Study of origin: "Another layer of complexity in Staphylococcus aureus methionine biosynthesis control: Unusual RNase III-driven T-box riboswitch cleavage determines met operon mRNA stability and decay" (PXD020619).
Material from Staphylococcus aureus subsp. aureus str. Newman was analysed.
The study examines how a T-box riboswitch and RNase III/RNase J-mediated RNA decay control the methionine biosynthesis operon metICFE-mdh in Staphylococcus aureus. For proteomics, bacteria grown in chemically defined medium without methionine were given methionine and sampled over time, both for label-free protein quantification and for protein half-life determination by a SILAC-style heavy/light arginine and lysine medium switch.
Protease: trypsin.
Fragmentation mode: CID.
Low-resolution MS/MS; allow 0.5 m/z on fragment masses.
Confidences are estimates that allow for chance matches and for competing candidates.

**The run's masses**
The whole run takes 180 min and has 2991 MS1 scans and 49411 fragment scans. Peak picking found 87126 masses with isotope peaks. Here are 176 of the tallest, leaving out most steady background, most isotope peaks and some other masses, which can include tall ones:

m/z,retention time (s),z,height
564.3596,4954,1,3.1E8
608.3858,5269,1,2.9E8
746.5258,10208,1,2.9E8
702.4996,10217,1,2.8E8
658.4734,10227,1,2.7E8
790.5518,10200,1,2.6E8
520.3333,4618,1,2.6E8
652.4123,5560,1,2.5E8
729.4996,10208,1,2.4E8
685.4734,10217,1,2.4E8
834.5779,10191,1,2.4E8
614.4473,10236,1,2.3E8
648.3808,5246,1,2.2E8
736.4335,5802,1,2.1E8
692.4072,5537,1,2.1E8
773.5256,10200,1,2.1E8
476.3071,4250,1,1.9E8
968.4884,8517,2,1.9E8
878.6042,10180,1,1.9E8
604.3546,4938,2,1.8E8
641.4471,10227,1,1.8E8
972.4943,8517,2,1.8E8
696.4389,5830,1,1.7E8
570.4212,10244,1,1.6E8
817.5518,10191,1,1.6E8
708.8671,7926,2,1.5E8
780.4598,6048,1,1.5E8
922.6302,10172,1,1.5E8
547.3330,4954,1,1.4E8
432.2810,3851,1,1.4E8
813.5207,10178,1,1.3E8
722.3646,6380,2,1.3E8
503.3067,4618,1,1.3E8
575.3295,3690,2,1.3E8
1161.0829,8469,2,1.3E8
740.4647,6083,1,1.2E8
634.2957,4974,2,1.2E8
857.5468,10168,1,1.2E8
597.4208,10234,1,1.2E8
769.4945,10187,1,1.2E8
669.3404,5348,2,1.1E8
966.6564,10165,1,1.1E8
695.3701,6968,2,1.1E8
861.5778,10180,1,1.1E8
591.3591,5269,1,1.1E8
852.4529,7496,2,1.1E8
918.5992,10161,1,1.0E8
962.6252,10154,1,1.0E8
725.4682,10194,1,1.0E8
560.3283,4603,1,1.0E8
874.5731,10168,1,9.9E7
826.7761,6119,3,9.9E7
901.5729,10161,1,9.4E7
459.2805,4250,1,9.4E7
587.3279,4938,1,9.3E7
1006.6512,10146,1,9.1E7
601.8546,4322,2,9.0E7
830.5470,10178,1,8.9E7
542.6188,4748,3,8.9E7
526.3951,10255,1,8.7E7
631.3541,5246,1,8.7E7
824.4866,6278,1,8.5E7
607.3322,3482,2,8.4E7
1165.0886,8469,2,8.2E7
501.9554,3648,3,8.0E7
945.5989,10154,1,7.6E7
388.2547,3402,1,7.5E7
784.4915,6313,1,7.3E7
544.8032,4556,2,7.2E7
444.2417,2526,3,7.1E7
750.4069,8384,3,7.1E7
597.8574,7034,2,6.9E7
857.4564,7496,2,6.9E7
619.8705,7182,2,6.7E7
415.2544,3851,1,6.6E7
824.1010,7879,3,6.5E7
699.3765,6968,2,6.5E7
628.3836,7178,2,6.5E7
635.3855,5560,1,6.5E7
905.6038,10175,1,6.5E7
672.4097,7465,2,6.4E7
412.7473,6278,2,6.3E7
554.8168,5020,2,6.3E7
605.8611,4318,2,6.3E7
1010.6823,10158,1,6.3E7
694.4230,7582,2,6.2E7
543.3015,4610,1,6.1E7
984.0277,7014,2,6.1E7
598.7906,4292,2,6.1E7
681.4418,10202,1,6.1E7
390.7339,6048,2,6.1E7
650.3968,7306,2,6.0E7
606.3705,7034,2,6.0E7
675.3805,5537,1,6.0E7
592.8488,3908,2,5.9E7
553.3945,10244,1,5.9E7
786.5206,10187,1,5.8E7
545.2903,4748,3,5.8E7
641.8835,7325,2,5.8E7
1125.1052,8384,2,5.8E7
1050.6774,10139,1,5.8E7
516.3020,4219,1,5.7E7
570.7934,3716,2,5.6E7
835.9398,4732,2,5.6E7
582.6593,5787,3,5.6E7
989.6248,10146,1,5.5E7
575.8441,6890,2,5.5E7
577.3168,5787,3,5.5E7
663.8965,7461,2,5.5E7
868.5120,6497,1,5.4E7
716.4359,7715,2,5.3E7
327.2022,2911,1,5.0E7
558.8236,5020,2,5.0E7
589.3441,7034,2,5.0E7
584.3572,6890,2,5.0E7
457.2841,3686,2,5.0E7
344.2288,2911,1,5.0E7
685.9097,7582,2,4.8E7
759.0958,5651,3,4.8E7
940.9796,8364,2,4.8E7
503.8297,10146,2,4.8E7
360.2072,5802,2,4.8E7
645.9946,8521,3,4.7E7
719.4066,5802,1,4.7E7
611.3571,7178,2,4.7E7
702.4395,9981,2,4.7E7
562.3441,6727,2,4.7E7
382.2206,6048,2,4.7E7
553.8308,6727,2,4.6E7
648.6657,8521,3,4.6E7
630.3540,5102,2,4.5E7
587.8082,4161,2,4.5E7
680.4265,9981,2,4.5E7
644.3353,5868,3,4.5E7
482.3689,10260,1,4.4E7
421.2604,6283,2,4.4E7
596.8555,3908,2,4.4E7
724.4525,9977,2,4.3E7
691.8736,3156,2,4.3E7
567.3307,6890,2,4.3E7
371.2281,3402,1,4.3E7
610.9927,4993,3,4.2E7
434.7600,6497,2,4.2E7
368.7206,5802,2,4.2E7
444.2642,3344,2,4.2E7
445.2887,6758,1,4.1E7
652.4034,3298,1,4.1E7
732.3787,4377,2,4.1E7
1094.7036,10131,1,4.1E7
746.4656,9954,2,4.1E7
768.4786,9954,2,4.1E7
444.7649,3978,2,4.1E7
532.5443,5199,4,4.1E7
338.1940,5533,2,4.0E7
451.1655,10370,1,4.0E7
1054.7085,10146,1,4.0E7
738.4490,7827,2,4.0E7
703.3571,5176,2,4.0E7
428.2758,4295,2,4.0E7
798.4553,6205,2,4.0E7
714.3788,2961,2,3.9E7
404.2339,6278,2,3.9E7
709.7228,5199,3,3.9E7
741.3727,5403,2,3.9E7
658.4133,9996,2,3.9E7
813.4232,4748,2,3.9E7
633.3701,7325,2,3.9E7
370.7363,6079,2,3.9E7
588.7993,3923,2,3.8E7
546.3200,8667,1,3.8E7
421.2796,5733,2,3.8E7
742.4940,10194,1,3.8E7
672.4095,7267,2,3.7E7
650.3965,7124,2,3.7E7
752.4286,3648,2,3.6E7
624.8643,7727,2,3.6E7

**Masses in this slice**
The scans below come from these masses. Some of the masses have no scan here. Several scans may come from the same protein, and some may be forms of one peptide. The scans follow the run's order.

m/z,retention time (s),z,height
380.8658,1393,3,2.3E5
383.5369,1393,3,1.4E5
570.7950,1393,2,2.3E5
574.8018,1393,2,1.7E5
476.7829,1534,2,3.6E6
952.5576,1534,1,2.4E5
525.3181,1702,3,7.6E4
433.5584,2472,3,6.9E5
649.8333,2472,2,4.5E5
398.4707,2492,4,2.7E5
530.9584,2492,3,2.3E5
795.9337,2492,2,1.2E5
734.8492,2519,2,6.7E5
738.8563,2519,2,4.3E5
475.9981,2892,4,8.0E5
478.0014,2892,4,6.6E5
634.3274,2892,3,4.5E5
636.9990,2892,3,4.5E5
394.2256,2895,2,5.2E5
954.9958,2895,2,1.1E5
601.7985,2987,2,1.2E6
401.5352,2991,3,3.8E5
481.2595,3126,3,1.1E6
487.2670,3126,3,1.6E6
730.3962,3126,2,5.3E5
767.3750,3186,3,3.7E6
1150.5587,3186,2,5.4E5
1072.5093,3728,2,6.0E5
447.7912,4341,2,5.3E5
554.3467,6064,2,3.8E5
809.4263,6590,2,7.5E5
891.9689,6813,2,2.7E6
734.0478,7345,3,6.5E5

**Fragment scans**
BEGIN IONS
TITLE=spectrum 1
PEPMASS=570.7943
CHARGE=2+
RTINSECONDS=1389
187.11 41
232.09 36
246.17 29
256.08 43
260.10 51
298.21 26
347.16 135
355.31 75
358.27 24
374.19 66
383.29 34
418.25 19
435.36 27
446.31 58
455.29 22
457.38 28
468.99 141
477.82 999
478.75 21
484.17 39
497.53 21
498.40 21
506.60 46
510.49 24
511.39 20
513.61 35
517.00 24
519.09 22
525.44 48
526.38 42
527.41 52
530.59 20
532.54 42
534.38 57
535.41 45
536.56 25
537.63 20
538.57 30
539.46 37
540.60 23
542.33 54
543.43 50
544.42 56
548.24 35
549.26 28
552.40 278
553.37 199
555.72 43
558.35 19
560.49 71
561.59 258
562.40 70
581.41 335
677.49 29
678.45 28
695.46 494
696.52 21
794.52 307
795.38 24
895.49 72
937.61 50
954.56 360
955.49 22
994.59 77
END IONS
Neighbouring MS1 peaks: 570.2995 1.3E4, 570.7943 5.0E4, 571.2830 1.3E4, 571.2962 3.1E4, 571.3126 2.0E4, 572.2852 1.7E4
Matched peaks:
m/z 246.17: y2
m/z 383.29: y3
m/z 581.41: y5
m/z 695.46: y6
m/z 794.52: y7
m/z 954.56: y8
m/z 477.82: y8++
m/z 187.11: b2
m/z 347.16: b3
m/z 446.31: b4
m/z 895.49: b8
m/z 994.59: b9
m/z 677.49: y6-H2O
m/z 937.61: y8-NH3
m/z 468.99: y8-H2O++
m/z 542.33: b5-H2O
m/z 418.25: a4
m/z 561.59: p-H2O++
m/z 696.52: y6 isotope
m/z 795.38: y7 isotope
m/z 955.49: y8 isotope
Match: SVC[Carbamidomethyl]VNPTHVK
Certainty: 99%
Runners-up: none
Protein: Deoxyribose-phosphate aldolase 1 (deoC1, P61108) (or a close relative)

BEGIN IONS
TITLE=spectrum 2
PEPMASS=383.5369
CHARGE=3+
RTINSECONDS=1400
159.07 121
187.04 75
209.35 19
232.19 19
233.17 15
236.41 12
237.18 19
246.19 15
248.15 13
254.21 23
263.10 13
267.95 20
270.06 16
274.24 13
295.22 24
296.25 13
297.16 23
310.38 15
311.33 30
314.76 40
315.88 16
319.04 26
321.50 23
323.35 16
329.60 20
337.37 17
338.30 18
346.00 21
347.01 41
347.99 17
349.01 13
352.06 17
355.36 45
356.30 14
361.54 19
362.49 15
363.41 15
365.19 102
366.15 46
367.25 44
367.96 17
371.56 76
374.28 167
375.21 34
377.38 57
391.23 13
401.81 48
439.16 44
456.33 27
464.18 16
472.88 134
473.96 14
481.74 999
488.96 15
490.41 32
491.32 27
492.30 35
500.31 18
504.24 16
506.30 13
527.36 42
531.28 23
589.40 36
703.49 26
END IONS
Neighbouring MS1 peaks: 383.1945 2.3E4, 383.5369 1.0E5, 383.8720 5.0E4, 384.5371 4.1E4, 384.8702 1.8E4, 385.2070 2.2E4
Against scan 1, this peptide measures about 8.01 Da heavier. Shared peaks include that scan's b2 and b3. Moved by the same mass, divided by the ion's charge: that scan's y2 to 254.21, y5 to 589.40, y6 to 703.49, y8++ to 481.74.
Matched peaks:
m/z 254.21: y2
m/z 492.30: y4
m/z 589.40: y5
m/z 295.22: y5++
m/z 703.49: y6
m/z 401.81: y7++
m/z 481.74: y8++
m/z 531.28: y9++
m/z 187.04: b2
m/z 347.01: b3
m/z 374.28: y3-NH3
m/z 472.88: y8-H2O++
m/z 159.07: a2
m/z 375.21: y3-NH3 isotope
Match: SVC[Carbamidomethyl]VNPTHVK[Label:13C(6)15N(2)]
Certainty: 99%
Runners-up: none
Protein: Deoxyribose-phosphate aldolase 1 (deoC1, P61108) (or a close relative)

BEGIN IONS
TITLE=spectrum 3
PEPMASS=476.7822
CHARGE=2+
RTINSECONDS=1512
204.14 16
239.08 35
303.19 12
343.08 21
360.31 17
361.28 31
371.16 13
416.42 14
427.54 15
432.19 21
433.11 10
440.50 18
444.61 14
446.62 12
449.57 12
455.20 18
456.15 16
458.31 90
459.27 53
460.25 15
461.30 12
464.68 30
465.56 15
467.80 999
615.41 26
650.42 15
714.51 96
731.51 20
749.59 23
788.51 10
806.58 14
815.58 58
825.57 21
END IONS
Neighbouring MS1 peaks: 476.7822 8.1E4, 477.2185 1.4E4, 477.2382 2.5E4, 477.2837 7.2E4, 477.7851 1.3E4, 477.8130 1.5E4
Matched peaks:
m/z 615.41: y6
m/z 714.51: y7
m/z 815.58: y8
m/z 239.08: b2
m/z 650.42: b6
m/z 749.59: b7
m/z 731.51: b7-H2O
m/z 467.80: p-H2O++
Match: HTVAQIVGK
Certainty: 99%
Runners-up: none
Protein: Putative competence-damage inducible protein (cinA, A0A0H3K8B0)

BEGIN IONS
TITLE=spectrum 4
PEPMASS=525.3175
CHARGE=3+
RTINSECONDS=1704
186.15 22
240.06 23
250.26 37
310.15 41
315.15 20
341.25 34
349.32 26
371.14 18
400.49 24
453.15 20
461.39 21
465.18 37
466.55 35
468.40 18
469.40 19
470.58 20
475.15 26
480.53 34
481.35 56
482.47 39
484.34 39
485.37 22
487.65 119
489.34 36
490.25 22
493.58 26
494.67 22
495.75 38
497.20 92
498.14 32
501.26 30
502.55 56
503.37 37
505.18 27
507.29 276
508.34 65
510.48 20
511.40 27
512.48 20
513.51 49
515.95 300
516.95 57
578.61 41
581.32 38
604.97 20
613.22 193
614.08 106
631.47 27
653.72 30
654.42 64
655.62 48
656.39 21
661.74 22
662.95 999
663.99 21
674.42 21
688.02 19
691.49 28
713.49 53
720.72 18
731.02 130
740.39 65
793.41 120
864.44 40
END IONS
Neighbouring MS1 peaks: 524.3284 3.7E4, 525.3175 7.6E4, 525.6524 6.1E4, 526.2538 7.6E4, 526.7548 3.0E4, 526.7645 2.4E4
Matched peaks:
m/z 713.49: y6
m/z 613.22: y10++
m/z 662.95: y11++
m/z 731.02: y12++
m/z 487.65: y12+++
m/z 250.26: b2
m/z 349.32: b3
Match: IK[Label:13C(6)15N(2)]VYVNK[Label:13C(6)15N(2)]VEQTTK[Label:13C(6)15N(2)]
Certainty: 99%
Runners-up: none
Protein: Transcription termination/antitermination protein NusA (nusA, A0A0H3K8E2)

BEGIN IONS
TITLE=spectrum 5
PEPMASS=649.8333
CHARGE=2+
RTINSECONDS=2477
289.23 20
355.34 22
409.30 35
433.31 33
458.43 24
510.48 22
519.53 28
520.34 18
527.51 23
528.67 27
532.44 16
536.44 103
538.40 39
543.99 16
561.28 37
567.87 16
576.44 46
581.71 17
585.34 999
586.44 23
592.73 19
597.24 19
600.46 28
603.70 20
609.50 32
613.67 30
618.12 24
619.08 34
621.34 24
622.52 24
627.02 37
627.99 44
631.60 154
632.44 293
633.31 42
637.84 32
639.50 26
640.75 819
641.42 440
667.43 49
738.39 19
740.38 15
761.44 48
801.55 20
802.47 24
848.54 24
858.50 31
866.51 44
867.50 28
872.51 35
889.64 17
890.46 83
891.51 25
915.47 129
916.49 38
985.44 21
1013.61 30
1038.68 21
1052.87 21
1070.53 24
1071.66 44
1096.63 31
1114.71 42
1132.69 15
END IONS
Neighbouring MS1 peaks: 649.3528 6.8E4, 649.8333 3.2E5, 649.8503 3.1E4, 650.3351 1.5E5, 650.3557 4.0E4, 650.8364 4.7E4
Matched peaks:
m/z 433.31: y3
m/z 561.28: y4
m/z 632.44: y5
m/z 761.44: y6
m/z 890.46: y7
m/z 585.34: y9++
m/z 409.30: b3
m/z 538.40: b4
m/z 667.43: b5
m/z 738.39: b6
m/z 866.51: b7
m/z 1013.61: b8
m/z 1114.71: b9
m/z 872.51: y7-H2O
m/z 1038.68: y8-H2O
m/z 848.54: b7-H2O
m/z 1096.63: b9-H2O
m/z 640.75: p-H2O++
m/z 633.31: y5 isotope
m/z 867.50: b7 isotope
m/z 891.51: y7 isotope
Match: ELR[Label:13C(6)15N(4)]EEAQFTR[Label:13C(6)15N(4)]
Certainty: 99%
Runners-up: none
Protein: Inosine-5'-monophosphate dehydrogenase (guaB, P65169)

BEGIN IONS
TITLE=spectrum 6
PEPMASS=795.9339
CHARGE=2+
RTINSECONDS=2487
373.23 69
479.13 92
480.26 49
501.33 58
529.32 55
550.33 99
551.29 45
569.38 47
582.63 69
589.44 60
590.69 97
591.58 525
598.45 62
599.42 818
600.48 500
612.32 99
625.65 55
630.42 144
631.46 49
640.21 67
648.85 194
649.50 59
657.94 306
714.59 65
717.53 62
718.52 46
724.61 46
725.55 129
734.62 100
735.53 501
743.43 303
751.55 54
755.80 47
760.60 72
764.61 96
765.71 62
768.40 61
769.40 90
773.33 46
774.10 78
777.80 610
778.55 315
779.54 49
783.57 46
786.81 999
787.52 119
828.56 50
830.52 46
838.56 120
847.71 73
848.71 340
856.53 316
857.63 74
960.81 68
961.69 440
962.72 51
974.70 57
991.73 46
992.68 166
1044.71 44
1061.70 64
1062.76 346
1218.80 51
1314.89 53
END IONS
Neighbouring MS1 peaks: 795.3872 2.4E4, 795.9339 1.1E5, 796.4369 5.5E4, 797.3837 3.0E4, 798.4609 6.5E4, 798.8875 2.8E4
Matched peaks:
m/z 373.23: y3
m/z 599.42: y5
m/z 735.53: y6
m/z 848.71: y7
m/z 961.69: y8
m/z 1062.76: y9
m/z 1314.89: y11
m/z 657.94: y11++
m/z 714.59: y12++
m/z 529.32: b4
m/z 630.42: b5
m/z 743.43: b6
m/z 856.53: b7
m/z 992.68: b8
m/z 1218.80: b10
m/z 717.53: y6-H2O
m/z 830.52: y7-H2O
m/z 1044.71: y9-H2O
m/z 612.32: b5-H2O
m/z 725.55: b6-H2O
m/z 838.56: b7-H2O
m/z 974.70: b8-H2O
m/z 501.33: a4
m/z 828.56: a7
m/z 1061.70: a9
m/z 786.81: p-H2O++
m/z 631.46: b5 isotope
m/z 857.63: b7 isotope
m/z 962.72: y8 isotope
Match: YIDHTLLK[Label:13C(6)15N(2)]PESTR[Label:13C(6)15N(4)]
Certainty: 99%
Runners-up: none
Protein: Deoxyribose-phosphate aldolase 1 (deoC1, P61108)

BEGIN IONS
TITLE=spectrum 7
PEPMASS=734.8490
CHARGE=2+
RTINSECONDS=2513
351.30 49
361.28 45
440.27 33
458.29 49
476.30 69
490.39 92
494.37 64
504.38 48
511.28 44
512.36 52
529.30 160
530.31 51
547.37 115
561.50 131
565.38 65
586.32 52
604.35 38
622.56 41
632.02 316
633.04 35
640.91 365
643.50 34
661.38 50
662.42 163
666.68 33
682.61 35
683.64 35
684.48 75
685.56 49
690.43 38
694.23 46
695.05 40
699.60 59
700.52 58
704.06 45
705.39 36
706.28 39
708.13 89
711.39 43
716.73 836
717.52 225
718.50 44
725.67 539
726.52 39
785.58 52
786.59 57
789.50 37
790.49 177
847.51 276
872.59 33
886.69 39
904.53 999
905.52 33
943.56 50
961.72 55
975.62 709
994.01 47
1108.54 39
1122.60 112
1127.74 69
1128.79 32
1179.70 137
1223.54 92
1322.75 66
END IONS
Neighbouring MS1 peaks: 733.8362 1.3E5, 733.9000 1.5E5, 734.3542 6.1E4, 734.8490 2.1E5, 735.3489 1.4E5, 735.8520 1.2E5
Matched peaks:
m/z 361.28: y3
m/z 490.39: y4
m/z 561.50: y5
m/z 662.42: y6
m/z 790.49: y8
m/z 847.51: y9
m/z 904.53: y10
m/z 975.62: y11
m/z 1122.60: y12
m/z 1179.70: y13
m/z 640.91: y14++
m/z 684.48: y15++
m/z 494.37: b5
m/z 565.38: b6
m/z 1108.54: b13
m/z 1223.54: b14
m/z 1322.75: b15
m/z 632.02: y14-H2O++
m/z 476.30: b5-H2O
m/z 547.37: b6-H2O
m/z 604.35: b7-H2O
m/z 661.38: b8-H2O
m/z 789.50: b10-H2O
m/z 725.67: p-H2O++
m/z 905.52: y10 isotope
Match: TSTGFAGGGATAEDVK
Certainty: 99%
Runners-up: none
Protein: Deoxyribose-phosphate aldolase 1 (deoC1, P61108) (or a close relative)

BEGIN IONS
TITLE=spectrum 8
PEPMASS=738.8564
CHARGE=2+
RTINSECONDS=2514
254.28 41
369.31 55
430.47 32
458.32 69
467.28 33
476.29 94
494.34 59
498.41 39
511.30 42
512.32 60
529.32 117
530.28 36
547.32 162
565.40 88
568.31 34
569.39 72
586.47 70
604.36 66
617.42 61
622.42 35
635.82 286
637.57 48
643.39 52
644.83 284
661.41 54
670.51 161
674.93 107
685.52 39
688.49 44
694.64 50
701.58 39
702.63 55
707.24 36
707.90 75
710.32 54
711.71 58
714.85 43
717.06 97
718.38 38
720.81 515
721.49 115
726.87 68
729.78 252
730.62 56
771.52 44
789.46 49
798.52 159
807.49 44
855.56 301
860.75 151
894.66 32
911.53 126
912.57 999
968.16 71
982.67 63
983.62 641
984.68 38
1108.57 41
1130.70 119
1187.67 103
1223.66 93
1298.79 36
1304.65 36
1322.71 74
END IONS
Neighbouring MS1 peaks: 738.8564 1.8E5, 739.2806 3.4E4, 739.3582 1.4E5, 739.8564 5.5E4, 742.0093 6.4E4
Compared with scan 7, this peptide measures about 8.01 Da heavier. Recurring here: scan 7's b5, b6, b13, b14 and b15. Shifted by that mass: that scan's y3 to 369.31, y4 to 498.41, y5 to 569.39, y6 to 670.51, y8 to 798.52.
Matched peaks:
m/z 254.28: y2
m/z 369.31: y3
m/z 498.41: y4
m/z 569.39: y5
m/z 670.51: y6
m/z 798.52: y8
m/z 855.56: y9
m/z 912.57: y10
m/z 983.62: y11
m/z 1130.70: y12
m/z 1187.67: y13
m/z 644.83: y14++
m/z 688.49: y15++
m/z 494.34: b5
m/z 565.40: b6
m/z 622.42: b7
m/z 807.49: b10
m/z 1108.57: b13
m/z 1223.66: b14
m/z 1322.71: b15
m/z 476.29: b5-H2O
m/z 547.32: b6-H2O
m/z 604.36: b7-H2O
m/z 661.41: b8-H2O
m/z 718.38: b9-H2O
m/z 789.46: b10-H2O
m/z 1304.65: b15-H2O
m/z 729.78: p-H2O++
m/z 984.68: y11 isotope
Match: TSTGFAGGGATAEDVK[Label:13C(6)15N(2)]
Certainty: 99%
Runners-up: none
Protein: Deoxyribose-phosphate aldolase 1 (deoC1, P61108) (or a close relative)

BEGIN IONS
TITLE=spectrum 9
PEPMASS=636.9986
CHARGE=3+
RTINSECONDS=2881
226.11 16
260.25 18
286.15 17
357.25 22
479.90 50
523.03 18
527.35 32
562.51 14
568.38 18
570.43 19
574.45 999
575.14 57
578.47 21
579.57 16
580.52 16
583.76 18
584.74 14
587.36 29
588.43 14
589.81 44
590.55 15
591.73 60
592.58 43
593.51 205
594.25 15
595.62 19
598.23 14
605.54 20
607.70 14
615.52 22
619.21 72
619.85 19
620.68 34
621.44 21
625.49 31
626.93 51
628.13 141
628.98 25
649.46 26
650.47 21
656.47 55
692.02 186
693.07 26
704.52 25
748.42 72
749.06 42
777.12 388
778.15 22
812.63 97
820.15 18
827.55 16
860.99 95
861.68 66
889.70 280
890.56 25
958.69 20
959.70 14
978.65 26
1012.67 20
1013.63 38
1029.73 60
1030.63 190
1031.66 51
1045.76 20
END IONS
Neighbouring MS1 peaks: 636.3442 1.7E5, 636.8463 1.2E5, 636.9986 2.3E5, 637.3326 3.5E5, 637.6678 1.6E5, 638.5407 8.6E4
Matched peaks:
m/z 479.90: y8++
m/z 656.47: y11++
m/z 692.02: y12++
m/z 748.42: y13++
m/z 777.12: y14++
m/z 812.63: y15++
m/z 860.99: y16++
m/z 574.45: y16+++
m/z 889.70: y17++
m/z 357.25: b4
m/z 527.35: b6
m/z 1030.63: b11-H2O
m/z 593.51: b12++ or y17+++
m/z 1031.66: b11-H2O isotope
Match: MGPAGLAESHPHNIQITK[Label:13C(6)15N(2)]
Certainty: 99%
Runners-up: none
Protein: Inosine-5'-monophosphate dehydrogenase (guaB, P65169)

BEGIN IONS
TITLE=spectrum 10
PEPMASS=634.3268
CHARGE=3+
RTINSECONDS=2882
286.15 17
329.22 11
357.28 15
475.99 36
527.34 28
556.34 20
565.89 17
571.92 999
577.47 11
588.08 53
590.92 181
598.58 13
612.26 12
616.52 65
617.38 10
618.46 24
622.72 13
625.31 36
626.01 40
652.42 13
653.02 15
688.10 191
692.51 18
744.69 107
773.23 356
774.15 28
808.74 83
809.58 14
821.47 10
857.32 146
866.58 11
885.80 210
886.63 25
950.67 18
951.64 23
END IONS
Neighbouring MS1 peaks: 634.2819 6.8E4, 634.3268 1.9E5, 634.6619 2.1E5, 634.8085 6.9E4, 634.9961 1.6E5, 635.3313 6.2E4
Relative to scan 9, the neutral mass is about 8.02 Da lighter. Recurring here: scan 9's b6. Moved by the same mass, divided by the ion's charge: scan 9's y8++ to 475.99, y12++ to 688.10, y13++ to 744.69, y14++ to 773.23, y15++ to 808.74.
Matched peaks:
m/z 475.99: y8++
m/z 588.08: y10++
m/z 688.10: y12++
m/z 744.69: y13++
m/z 773.23: y14++
m/z 808.74: y15++
m/z 857.32: y16++
m/z 571.92: y16+++
m/z 885.80: y17++
m/z 590.92: y17+++
m/z 527.34: b6
m/z 951.64: b10
Match: MGPAGLAESHPHNIQITK
Certainty: 99%
Runners-up: none
Protein: Inosine-5'-monophosphate dehydrogenase (guaB, P65169)

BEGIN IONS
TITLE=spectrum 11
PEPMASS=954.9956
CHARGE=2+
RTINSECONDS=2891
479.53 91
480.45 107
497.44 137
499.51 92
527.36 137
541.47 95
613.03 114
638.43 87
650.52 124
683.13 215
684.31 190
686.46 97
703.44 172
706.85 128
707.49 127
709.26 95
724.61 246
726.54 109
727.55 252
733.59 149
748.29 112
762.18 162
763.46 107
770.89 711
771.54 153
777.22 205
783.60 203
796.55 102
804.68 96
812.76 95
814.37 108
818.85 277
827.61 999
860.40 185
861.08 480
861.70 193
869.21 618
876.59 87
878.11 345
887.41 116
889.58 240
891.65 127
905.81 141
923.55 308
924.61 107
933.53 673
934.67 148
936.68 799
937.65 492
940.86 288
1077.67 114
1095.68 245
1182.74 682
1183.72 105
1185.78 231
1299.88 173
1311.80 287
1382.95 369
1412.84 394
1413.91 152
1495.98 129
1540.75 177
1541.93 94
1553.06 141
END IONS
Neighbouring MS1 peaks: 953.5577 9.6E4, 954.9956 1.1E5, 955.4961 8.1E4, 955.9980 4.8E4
The same neutral mass as scan 9, at another charge and at about the same time. The peaks in common include that scan's b6, y14++, y15++, y16++ and y17++.
Matched peaks:
m/z 497.44: y4
m/z 724.61: y6
m/z 861.70: y7
m/z 1095.68: y9
m/z 1182.74: y10
m/z 1311.80: y11
m/z 1382.95: y12
m/z 1495.98: y13
m/z 1553.06: y14
m/z 777.22: y14++
m/z 812.76: y15++
m/z 861.08: y16++
m/z 889.58: y17++
m/z 527.36: b6
m/z 727.55: b8
m/z 814.37: b9
m/z 1185.78: b12
m/z 1299.88: b13
m/z 1412.84: b14
m/z 1540.75: b15
m/z 770.89: b15++
m/z 827.61: b16++
m/z 878.11: b17++
m/z 479.53: y4-H2O
m/z 480.45: y4-NH3
m/z 796.55: b9-H2O
m/z 933.53: b10-H2O
m/z 499.51: a6
m/z 934.67: b10-H2O isotope
m/z 1183.72: y10 isotope
m/z 1413.91: b14 isotope
m/z 1541.93: b15 isotope
Match: MGPAGLAESHPHNIQITK[Label:13C(6)15N(2)]
Certainty: 99%
Runners-up: none
Protein: Inosine-5'-monophosphate dehydrogenase (guaB, P65169)

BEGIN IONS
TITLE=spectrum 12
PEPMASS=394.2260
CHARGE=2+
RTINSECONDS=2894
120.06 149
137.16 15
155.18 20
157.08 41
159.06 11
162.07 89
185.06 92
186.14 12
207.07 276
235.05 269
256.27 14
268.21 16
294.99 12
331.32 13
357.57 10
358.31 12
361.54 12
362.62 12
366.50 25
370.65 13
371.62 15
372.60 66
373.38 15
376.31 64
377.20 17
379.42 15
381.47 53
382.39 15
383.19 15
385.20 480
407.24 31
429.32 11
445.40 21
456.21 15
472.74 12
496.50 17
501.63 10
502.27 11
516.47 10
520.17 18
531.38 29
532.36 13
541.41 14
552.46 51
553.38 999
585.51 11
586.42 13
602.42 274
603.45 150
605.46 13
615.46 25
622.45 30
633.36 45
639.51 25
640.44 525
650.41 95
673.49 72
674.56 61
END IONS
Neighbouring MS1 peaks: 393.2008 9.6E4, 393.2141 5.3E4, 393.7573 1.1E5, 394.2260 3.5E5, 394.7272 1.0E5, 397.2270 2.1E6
Matched peaks:
m/z 155.18: y1
m/z 381.47: y3
m/z 553.38: y5
m/z 640.44: y6
m/z 235.05: b2
m/z 407.24: b4
m/z 633.36: b6
m/z 622.45: y6-H2O
m/z 615.46: b6-H2O
m/z 207.07: a2
m/z 385.20: p-H2O++
m/z 382.39: y3 isotope
Match: FSGDIIK[Label:13C(6)15N(2)]
Certainty: 99%
Runners-up: none
Protein: Inosine-5'-monophosphate dehydrogenase (guaB, P65169)

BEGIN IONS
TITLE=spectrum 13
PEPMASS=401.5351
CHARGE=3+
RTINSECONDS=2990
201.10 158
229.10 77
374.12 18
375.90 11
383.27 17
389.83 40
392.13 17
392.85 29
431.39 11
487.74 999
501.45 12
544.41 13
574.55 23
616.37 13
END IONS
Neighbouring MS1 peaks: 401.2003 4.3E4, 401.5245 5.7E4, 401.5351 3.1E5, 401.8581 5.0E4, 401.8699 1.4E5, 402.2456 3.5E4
Matched peaks:
m/z 487.74: y7++
m/z 229.10: b2
m/z 201.10: a2
Match: DIYEK[Label:13C(6)15N(2)]DFEK[Label:13C(6)15N(2)]
Certainty: 99%
Runners-up: none
Protein: Cell cycle protein GpsB (gpsB, A6QGZ6)

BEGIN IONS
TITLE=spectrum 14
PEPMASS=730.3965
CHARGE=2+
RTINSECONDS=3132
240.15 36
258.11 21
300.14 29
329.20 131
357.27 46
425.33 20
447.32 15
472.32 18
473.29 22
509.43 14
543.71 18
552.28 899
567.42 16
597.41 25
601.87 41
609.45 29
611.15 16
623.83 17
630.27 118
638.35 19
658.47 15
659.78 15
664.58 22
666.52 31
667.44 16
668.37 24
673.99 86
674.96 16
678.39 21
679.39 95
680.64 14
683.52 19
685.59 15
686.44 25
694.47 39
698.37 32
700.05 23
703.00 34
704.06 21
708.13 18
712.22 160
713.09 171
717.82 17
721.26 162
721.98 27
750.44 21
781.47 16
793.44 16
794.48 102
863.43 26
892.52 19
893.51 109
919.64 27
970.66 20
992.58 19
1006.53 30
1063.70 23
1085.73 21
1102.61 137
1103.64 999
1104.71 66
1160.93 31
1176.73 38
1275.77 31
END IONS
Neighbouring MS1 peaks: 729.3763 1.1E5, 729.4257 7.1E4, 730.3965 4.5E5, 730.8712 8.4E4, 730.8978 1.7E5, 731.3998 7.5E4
Matched peaks:
m/z 300.14: y2
m/z 679.39: y5
m/z 794.48: y6
m/z 893.51: y7
m/z 1006.53: y8
m/z 1103.64: y9
m/z 552.28: y9++
m/z 601.87: y10++
m/z 630.27: y11++
m/z 673.99: y12++
m/z 258.11: b3
m/z 357.27: b4
m/z 567.42: b6
m/z 666.52: b7
m/z 781.47: b8
m/z 1275.77: b12
m/z 1085.73: y9-H2O
m/z 240.15: b3-H2O
m/z 329.20: a4
m/z 721.26: p-H2O++
m/z 667.44: b7 isotope
m/z 1104.71: y9 isotope
Match: ISGVPIVDNK[Label:13C(6)15N(2)]EDR[Label:13C(6)15N(4)]
Certainty: 99%
Runners-up: none
Protein: Inosine-5'-monophosphate dehydrogenase (guaB, P65169)

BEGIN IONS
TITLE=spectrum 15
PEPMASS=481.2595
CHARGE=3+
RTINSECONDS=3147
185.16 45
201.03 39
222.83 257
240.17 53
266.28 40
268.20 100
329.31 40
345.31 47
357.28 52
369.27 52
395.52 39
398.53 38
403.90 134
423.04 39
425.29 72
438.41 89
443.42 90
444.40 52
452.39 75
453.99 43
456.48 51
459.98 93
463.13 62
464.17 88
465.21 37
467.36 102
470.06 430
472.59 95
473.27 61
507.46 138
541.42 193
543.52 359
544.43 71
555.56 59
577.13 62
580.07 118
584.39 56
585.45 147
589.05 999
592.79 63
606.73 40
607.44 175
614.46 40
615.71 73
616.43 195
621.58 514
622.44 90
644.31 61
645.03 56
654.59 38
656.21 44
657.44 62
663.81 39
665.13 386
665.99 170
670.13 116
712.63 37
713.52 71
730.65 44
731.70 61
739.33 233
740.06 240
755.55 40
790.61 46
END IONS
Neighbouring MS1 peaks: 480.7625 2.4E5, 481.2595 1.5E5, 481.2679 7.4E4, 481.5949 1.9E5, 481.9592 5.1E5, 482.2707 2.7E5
Against scan 14, the neutral mass is about 18.02 Da lighter. Recurring here: that scan's b4. Moved by the same mass, divided by the ion's charge: that scan's y9++ to 543.52, y10++ to 592.79, y11++ to 621.58, y12++ to 665.13.
Matched peaks:
m/z 438.41: y7++
m/z 543.52: y9++
m/z 592.79: y10++
m/z 621.58: y11++
m/z 665.13: y12++
m/z 201.03: b2
m/z 357.28: b4
m/z 240.17: b3-H2O
Match: ISGVPIVDNKEDR
Certainty: 99%
Runners-up: none
Protein: Inosine-5'-monophosphate dehydrogenase (guaB, P65169)

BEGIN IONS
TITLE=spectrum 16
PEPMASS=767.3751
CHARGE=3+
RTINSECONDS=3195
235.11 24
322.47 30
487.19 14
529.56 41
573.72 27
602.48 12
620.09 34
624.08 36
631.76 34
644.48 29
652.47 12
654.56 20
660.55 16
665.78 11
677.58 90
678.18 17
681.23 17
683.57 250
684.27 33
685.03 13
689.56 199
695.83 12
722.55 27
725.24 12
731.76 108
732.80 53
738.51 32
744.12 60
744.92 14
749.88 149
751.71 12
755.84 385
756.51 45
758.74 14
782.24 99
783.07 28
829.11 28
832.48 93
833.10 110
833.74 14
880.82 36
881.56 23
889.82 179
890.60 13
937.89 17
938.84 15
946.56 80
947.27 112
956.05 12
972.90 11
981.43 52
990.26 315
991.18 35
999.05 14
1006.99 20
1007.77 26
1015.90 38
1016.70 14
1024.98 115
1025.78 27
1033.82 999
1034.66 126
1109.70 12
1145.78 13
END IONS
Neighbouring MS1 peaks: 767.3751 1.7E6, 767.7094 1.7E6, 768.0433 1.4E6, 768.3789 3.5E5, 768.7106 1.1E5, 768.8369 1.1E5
Matched peaks:
m/z 529.56: y4
m/z 644.48: y5
m/z 624.08: y11++
m/z 731.76: y13++
m/z 782.24: y14++
m/z 832.48: y15++
m/z 889.82: y16++
m/z 946.56: y17++
m/z 990.26: y18++
m/z 1033.82: y19++
m/z 689.56: y19+++
m/z 235.11: b2
m/z 829.11: b16++
m/z 683.57: y19-H2O+++
m/z 1024.98: y19-NH3++ or y19-H2O++
Match: SFSSNNTTTNTSSNNVDILKR
Certainty: 99%
Runners-up: none
Protein: Cell cycle protein GpsB (gpsB, A6QGZ6)

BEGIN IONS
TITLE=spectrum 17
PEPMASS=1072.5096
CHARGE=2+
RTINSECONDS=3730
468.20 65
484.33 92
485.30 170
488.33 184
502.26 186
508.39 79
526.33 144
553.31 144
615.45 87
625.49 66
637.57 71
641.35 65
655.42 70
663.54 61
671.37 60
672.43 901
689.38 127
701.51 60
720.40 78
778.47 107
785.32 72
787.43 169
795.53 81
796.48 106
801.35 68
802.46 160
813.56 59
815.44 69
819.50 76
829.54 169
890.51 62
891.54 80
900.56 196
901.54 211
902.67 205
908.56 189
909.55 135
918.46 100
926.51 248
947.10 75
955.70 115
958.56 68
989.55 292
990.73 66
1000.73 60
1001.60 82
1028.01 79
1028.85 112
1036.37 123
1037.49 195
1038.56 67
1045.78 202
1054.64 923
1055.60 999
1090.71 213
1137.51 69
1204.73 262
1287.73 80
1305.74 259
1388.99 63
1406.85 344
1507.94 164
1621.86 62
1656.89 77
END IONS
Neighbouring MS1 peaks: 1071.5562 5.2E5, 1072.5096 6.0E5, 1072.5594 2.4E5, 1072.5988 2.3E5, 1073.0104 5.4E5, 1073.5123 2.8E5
Matched peaks:
m/z 488.33: y4
m/z 701.51: y6
m/z 815.44: y7
m/z 989.55: y9
m/z 1090.71: y10
m/z 1204.73: y11
m/z 1305.74: y12
m/z 1406.85: y13
m/z 1507.94: y14
m/z 1621.86: y15
m/z 955.70: y18++
m/z 637.57: b6
m/z 1054.64: b10
m/z 1656.89: b16
m/z 1287.73: y12-H2O
m/z 1388.99: y13-H2O
m/z 720.40: b7-H2O
m/z 1037.49: b10-NH3
m/z 1137.51: b11-H2O
m/z 990.73: y9 isotope
m/z 1038.56: b10-NH3 isotope
Match: SFSSNNTTTNTSSNNVDILK
Certainty: 99%
Runners-up: none
Protein: Cell cycle protein GpsB (gpsB, A6QGZ6)

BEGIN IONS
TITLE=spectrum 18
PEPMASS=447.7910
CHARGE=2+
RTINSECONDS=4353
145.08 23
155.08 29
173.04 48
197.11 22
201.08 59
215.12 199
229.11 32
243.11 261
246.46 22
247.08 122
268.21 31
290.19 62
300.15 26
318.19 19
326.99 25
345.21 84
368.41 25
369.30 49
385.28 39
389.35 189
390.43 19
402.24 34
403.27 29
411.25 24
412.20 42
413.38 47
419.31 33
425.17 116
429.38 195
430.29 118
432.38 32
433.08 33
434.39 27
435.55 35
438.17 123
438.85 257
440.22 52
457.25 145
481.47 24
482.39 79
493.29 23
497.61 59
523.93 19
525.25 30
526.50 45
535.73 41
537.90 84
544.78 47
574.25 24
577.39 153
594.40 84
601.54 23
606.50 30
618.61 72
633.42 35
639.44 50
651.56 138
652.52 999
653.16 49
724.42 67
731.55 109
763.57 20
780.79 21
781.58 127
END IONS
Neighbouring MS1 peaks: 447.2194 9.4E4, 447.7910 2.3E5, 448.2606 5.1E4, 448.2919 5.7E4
Matched peaks:
m/z 155.08: y1
m/z 268.21: y2
m/z 369.30: y3
m/z 482.39: y4
m/z 652.52: y6
m/z 781.58: y7
m/z 243.11: b2
m/z 300.15: b3
m/z 413.38: b4
m/z 526.50: b5
m/z 577.39: y5-H2O
m/z 763.57: y7-H2O
m/z 215.12: a2
m/z 438.85: p-H2O++
Match: LEGLITIK[Label:13C(6)15N(2)]
Certainty: 99%
Runners-up: none
Protein: Inosine-5'-monophosphate dehydrogenase (guaB, P65169)

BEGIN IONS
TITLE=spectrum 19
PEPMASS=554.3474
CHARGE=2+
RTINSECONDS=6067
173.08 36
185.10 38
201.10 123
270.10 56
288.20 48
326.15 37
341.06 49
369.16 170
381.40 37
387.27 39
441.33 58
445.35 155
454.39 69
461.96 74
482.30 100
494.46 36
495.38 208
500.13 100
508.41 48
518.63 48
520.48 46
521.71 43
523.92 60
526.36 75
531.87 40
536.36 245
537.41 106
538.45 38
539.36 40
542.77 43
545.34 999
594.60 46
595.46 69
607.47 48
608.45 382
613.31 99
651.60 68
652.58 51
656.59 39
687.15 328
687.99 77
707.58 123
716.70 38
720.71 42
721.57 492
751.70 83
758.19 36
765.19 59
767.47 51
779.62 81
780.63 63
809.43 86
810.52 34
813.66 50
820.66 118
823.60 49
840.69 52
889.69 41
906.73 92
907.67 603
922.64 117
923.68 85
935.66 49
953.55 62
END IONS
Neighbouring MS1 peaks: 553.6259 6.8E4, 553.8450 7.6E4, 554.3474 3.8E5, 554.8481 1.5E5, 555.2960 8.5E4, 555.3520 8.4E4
Matched peaks:
m/z 381.40: y3
m/z 495.38: y4
m/z 608.45: y5
m/z 721.57: y6
m/z 820.66: y7
m/z 907.67: y8
m/z 454.39: y8++
m/z 201.10: b2
m/z 288.20: b3
m/z 387.27: b4
m/z 613.31: b6
m/z 953.55: b9
m/z 889.69: y8-H2O
m/z 445.35: y8-H2O++
m/z 270.10: b3-H2O
m/z 369.16: b4-H2O
m/z 482.30: b5-H2O
m/z 595.46: b6-H2O
m/z 935.66: b9-H2O
m/z 173.08: a2
m/z 545.34: p-H2O++
Match: AESVLINLLK[Label:13C(6)15N(2)]
Certainty: 99%
Runners-up: none
Protein: PhoH-like protein (phoH, A0A0H3KCZ9)

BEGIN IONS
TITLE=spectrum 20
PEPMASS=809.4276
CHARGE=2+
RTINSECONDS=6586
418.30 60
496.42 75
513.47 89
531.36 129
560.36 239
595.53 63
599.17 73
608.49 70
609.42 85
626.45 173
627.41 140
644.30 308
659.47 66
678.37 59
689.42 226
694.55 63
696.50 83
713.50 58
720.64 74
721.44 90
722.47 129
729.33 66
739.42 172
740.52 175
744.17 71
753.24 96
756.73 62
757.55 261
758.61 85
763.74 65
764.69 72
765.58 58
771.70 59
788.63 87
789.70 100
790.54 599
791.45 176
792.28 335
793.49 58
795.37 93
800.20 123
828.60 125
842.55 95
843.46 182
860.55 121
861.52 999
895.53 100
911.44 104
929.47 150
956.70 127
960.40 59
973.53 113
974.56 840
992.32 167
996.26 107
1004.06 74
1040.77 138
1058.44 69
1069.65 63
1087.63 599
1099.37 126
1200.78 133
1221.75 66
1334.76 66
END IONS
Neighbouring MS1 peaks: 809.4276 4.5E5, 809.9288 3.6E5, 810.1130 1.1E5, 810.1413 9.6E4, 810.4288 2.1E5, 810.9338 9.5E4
Matched peaks:
m/z 560.36: y4
m/z 689.42: y5
m/z 790.54: y6
m/z 861.52: y7
m/z 974.56: y8
m/z 1087.63: y9
m/z 1200.78: y10
m/z 722.47: y12++
m/z 418.30: b4
m/z 531.36: b5
m/z 644.30: b6
m/z 757.55: b7
m/z 828.60: b8
m/z 929.47: b9
m/z 1058.44: b10
m/z 1221.75: b11
m/z 1334.76: b12
m/z 843.46: y7-H2O
m/z 1069.65: y9-H2O
m/z 513.47: b5-H2O
m/z 626.45: b6-H2O
m/z 739.42: b7-H2O
m/z 740.52: b7-NH3
m/z 911.44: b9-H2O
m/z 758.61: b7 isotope
m/z 791.45: y6 isotope
Match: SSNELLLATEYLEK[Label:13C(6)15N(2)]
Certainty: 99%
Runners-up: none
Protein: Transcription termination/antitermination protein NusA (nusA, A0A0H3K8E2)

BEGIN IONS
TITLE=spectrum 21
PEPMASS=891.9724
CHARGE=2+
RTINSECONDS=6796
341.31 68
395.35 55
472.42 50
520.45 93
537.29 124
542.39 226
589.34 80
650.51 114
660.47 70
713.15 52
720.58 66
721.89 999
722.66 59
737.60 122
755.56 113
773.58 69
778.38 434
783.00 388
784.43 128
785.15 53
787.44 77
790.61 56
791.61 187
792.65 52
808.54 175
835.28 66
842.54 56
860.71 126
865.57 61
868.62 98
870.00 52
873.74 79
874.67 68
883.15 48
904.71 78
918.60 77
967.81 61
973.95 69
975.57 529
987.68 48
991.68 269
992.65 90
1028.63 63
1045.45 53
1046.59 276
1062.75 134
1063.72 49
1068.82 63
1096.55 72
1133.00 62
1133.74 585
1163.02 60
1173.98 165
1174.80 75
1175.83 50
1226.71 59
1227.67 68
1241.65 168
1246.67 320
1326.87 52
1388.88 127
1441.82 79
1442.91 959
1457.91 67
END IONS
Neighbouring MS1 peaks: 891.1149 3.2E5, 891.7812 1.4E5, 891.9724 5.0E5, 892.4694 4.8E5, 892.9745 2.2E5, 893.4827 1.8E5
Matched peaks:
m/z 472.42: y4
m/z 787.44: y7
m/z 918.60: y8
m/z 975.57: y9
m/z 1046.59: y10
m/z 1133.74: y11
m/z 1246.67: y12
m/z 1442.91: y14
m/z 721.89: y14++
m/z 778.38: y15++
m/z 341.31: b3
m/z 537.29: b5
m/z 650.51: b6
m/z 737.60: b7
m/z 808.54: b8
m/z 865.57: b9
m/z 1028.63: y10-H2O
m/z 520.45: b5-NH3
m/z 720.58: b7-NH3
m/z 790.61: b8-H2O
m/z 791.61: b8-NH3
m/z 883.15: p-H2O++
m/z 792.65: b8-NH3 isotope
Match: LNIPVISAGMDTVTESK[Label:13C(6)15N(2)]
Certainty: 99%
Runners-up: none
Protein: Inosine-5'-monophosphate dehydrogenase (guaB, P65169)

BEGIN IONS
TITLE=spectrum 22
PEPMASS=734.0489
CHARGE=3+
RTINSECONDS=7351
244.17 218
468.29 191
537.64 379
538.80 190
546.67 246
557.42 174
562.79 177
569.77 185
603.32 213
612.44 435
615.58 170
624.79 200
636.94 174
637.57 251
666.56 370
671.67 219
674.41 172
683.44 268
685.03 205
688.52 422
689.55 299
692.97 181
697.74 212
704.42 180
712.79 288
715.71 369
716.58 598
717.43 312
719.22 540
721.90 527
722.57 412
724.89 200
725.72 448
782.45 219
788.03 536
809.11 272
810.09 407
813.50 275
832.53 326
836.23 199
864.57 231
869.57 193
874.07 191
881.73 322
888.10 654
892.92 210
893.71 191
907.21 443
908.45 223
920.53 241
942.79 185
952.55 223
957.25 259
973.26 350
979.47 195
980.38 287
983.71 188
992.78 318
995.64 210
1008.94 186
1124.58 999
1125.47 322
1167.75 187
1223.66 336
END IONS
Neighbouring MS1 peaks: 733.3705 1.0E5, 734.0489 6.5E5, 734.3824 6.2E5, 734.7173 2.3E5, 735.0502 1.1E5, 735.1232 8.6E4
Matched peaks:
m/z 557.42: y5
m/z 832.53: y7
m/z 995.64: y8
m/z 697.74: y12++
m/z 810.09: y14++
m/z 888.10: y16++
m/z 920.53: b10
m/z 603.32: b13++
m/z 685.03: b14++
m/z 973.26: b19++
m/z 1008.94: b20++
m/z 468.29: y4-H2O
m/z 813.50: b16-H2O++
Match: VVAGVGVPQITAIYDC[Carbamidomethyl]ATEAR[Label:13C(6)15N(4)]
Certainty: 90%
Runners-up: none
Protein: Inosine-5'-monophosphate dehydrogenase (guaB, P65169)

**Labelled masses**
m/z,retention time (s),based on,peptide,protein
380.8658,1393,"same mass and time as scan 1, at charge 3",SVC[Carbamidomethyl]VNPTHVK,deoC1 (or a close relative)
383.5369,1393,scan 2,SVC[Carbamidomethyl]VNPTHVK[Label:13C(6)15N(2)],deoC1 (or a close relative)
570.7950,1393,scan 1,SVC[Carbamidomethyl]VNPTHVK,deoC1 (or a close relative)
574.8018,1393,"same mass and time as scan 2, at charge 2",SVC[Carbamidomethyl]VNPTHVK[Label:13C(6)15N(2)],deoC1 (or a close relative)
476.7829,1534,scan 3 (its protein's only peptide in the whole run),HTVAQIVGK,cinA (rests on one peptide)
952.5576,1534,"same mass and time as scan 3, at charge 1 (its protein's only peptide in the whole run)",HTVAQIVGK,cinA (rests on one peptide)
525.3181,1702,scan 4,IK[Label:13C(6)15N(2)]VYVNK[Label:13C(6)15N(2)]VEQTTK[Label:13C(6)15N(2)],nusA
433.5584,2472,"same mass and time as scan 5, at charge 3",ELR[Label:13C(6)15N(4)]EEAQFTR[Label:13C(6)15N(4)],guaB
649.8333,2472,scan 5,ELR[Label:13C(6)15N(4)]EEAQFTR[Label:13C(6)15N(4)],guaB
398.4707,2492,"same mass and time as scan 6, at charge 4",YIDHTLLK[Label:13C(6)15N(2)]PESTR[Label:13C(6)15N(4)],deoC1
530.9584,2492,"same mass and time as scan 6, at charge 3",YIDHTLLK[Label:13C(6)15N(2)]PESTR[Label:13C(6)15N(4)],deoC1
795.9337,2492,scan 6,YIDHTLLK[Label:13C(6)15N(2)]PESTR[Label:13C(6)15N(4)],deoC1
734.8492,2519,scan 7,TSTGFAGGGATAEDVK,deoC1 (or a close relative)
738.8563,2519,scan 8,TSTGFAGGGATAEDVK[Label:13C(6)15N(2)],deoC1 (or a close relative)
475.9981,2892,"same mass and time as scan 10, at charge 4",MGPAGLAESHPHNIQITK,guaB
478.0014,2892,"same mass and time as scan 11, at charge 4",MGPAGLAESHPHNIQITK[Label:13C(6)15N(2)],guaB
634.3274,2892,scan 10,MGPAGLAESHPHNIQITK,guaB
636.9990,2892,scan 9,MGPAGLAESHPHNIQITK[Label:13C(6)15N(2)],guaB
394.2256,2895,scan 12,FSGDIIK[Label:13C(6)15N(2)],guaB
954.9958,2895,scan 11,MGPAGLAESHPHNIQITK[Label:13C(6)15N(2)],guaB
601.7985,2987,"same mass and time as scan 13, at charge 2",DIYEK[Label:13C(6)15N(2)]DFEK[Label:13C(6)15N(2)],gpsB
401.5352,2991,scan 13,DIYEK[Label:13C(6)15N(2)]DFEK[Label:13C(6)15N(2)],gpsB
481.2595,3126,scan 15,ISGVPIVDNKEDR,guaB
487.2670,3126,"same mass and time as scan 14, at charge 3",ISGVPIVDNK[Label:13C(6)15N(2)]EDR[Label:13C(6)15N(4)],guaB
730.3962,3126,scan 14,ISGVPIVDNK[Label:13C(6)15N(2)]EDR[Label:13C(6)15N(4)],guaB
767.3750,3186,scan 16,SFSSNNTTTNTSSNNVDILKR,gpsB
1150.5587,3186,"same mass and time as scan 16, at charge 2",SFSSNNTTTNTSSNNVDILKR,gpsB
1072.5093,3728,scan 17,SFSSNNTTTNTSSNNVDILK,gpsB
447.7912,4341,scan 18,LEGLITIK[Label:13C(6)15N(2)],guaB
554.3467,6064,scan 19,AESVLINLLK[Label:13C(6)15N(2)],phoH
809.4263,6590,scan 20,SSNELLLATEYLEK[Label:13C(6)15N(2)],nusA
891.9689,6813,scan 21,LNIPVISAGMDTVTESK[Label:13C(6)15N(2)],guaB
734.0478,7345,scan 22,VVAGVGVPQITAIYDC[Carbamidomethyl]ATEAR[Label:13C(6)15N(4)],guaB

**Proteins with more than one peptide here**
- Scans 1, 2, 6, 7 and 8: 3 peptides of Deoxyribose-phosphate aldolase 1 (deoC1, P61108). These scans cover residues 6-18, 35-44 and 152-167 of its 220 residues. 2 of the peptides could also come from a close relative.
- Scans 4 and 20: 2 peptides of Transcription termination/antitermination protein NusA (nusA, A0A0H3K8E2). These scans cover residues 2-15 and 179-191 of its 391 residues.
- Scans 5, 9, 10, 11, 12, 14, 15, 18, 21 and 22: 7 peptides of Inosine-5'-monophosphate dehydrogenase (guaB, P65169). These scans cover residues 42-58, 120-132, 194-201, 311-331, 345-351 and 454-481 of its 488 residues.
- Scans 13, 16 and 17: 3 peptides of Cell cycle protein GpsB (gpsB, A6QGZ6). These scans cover residues 12-20 and 83-103 of its 114 residues.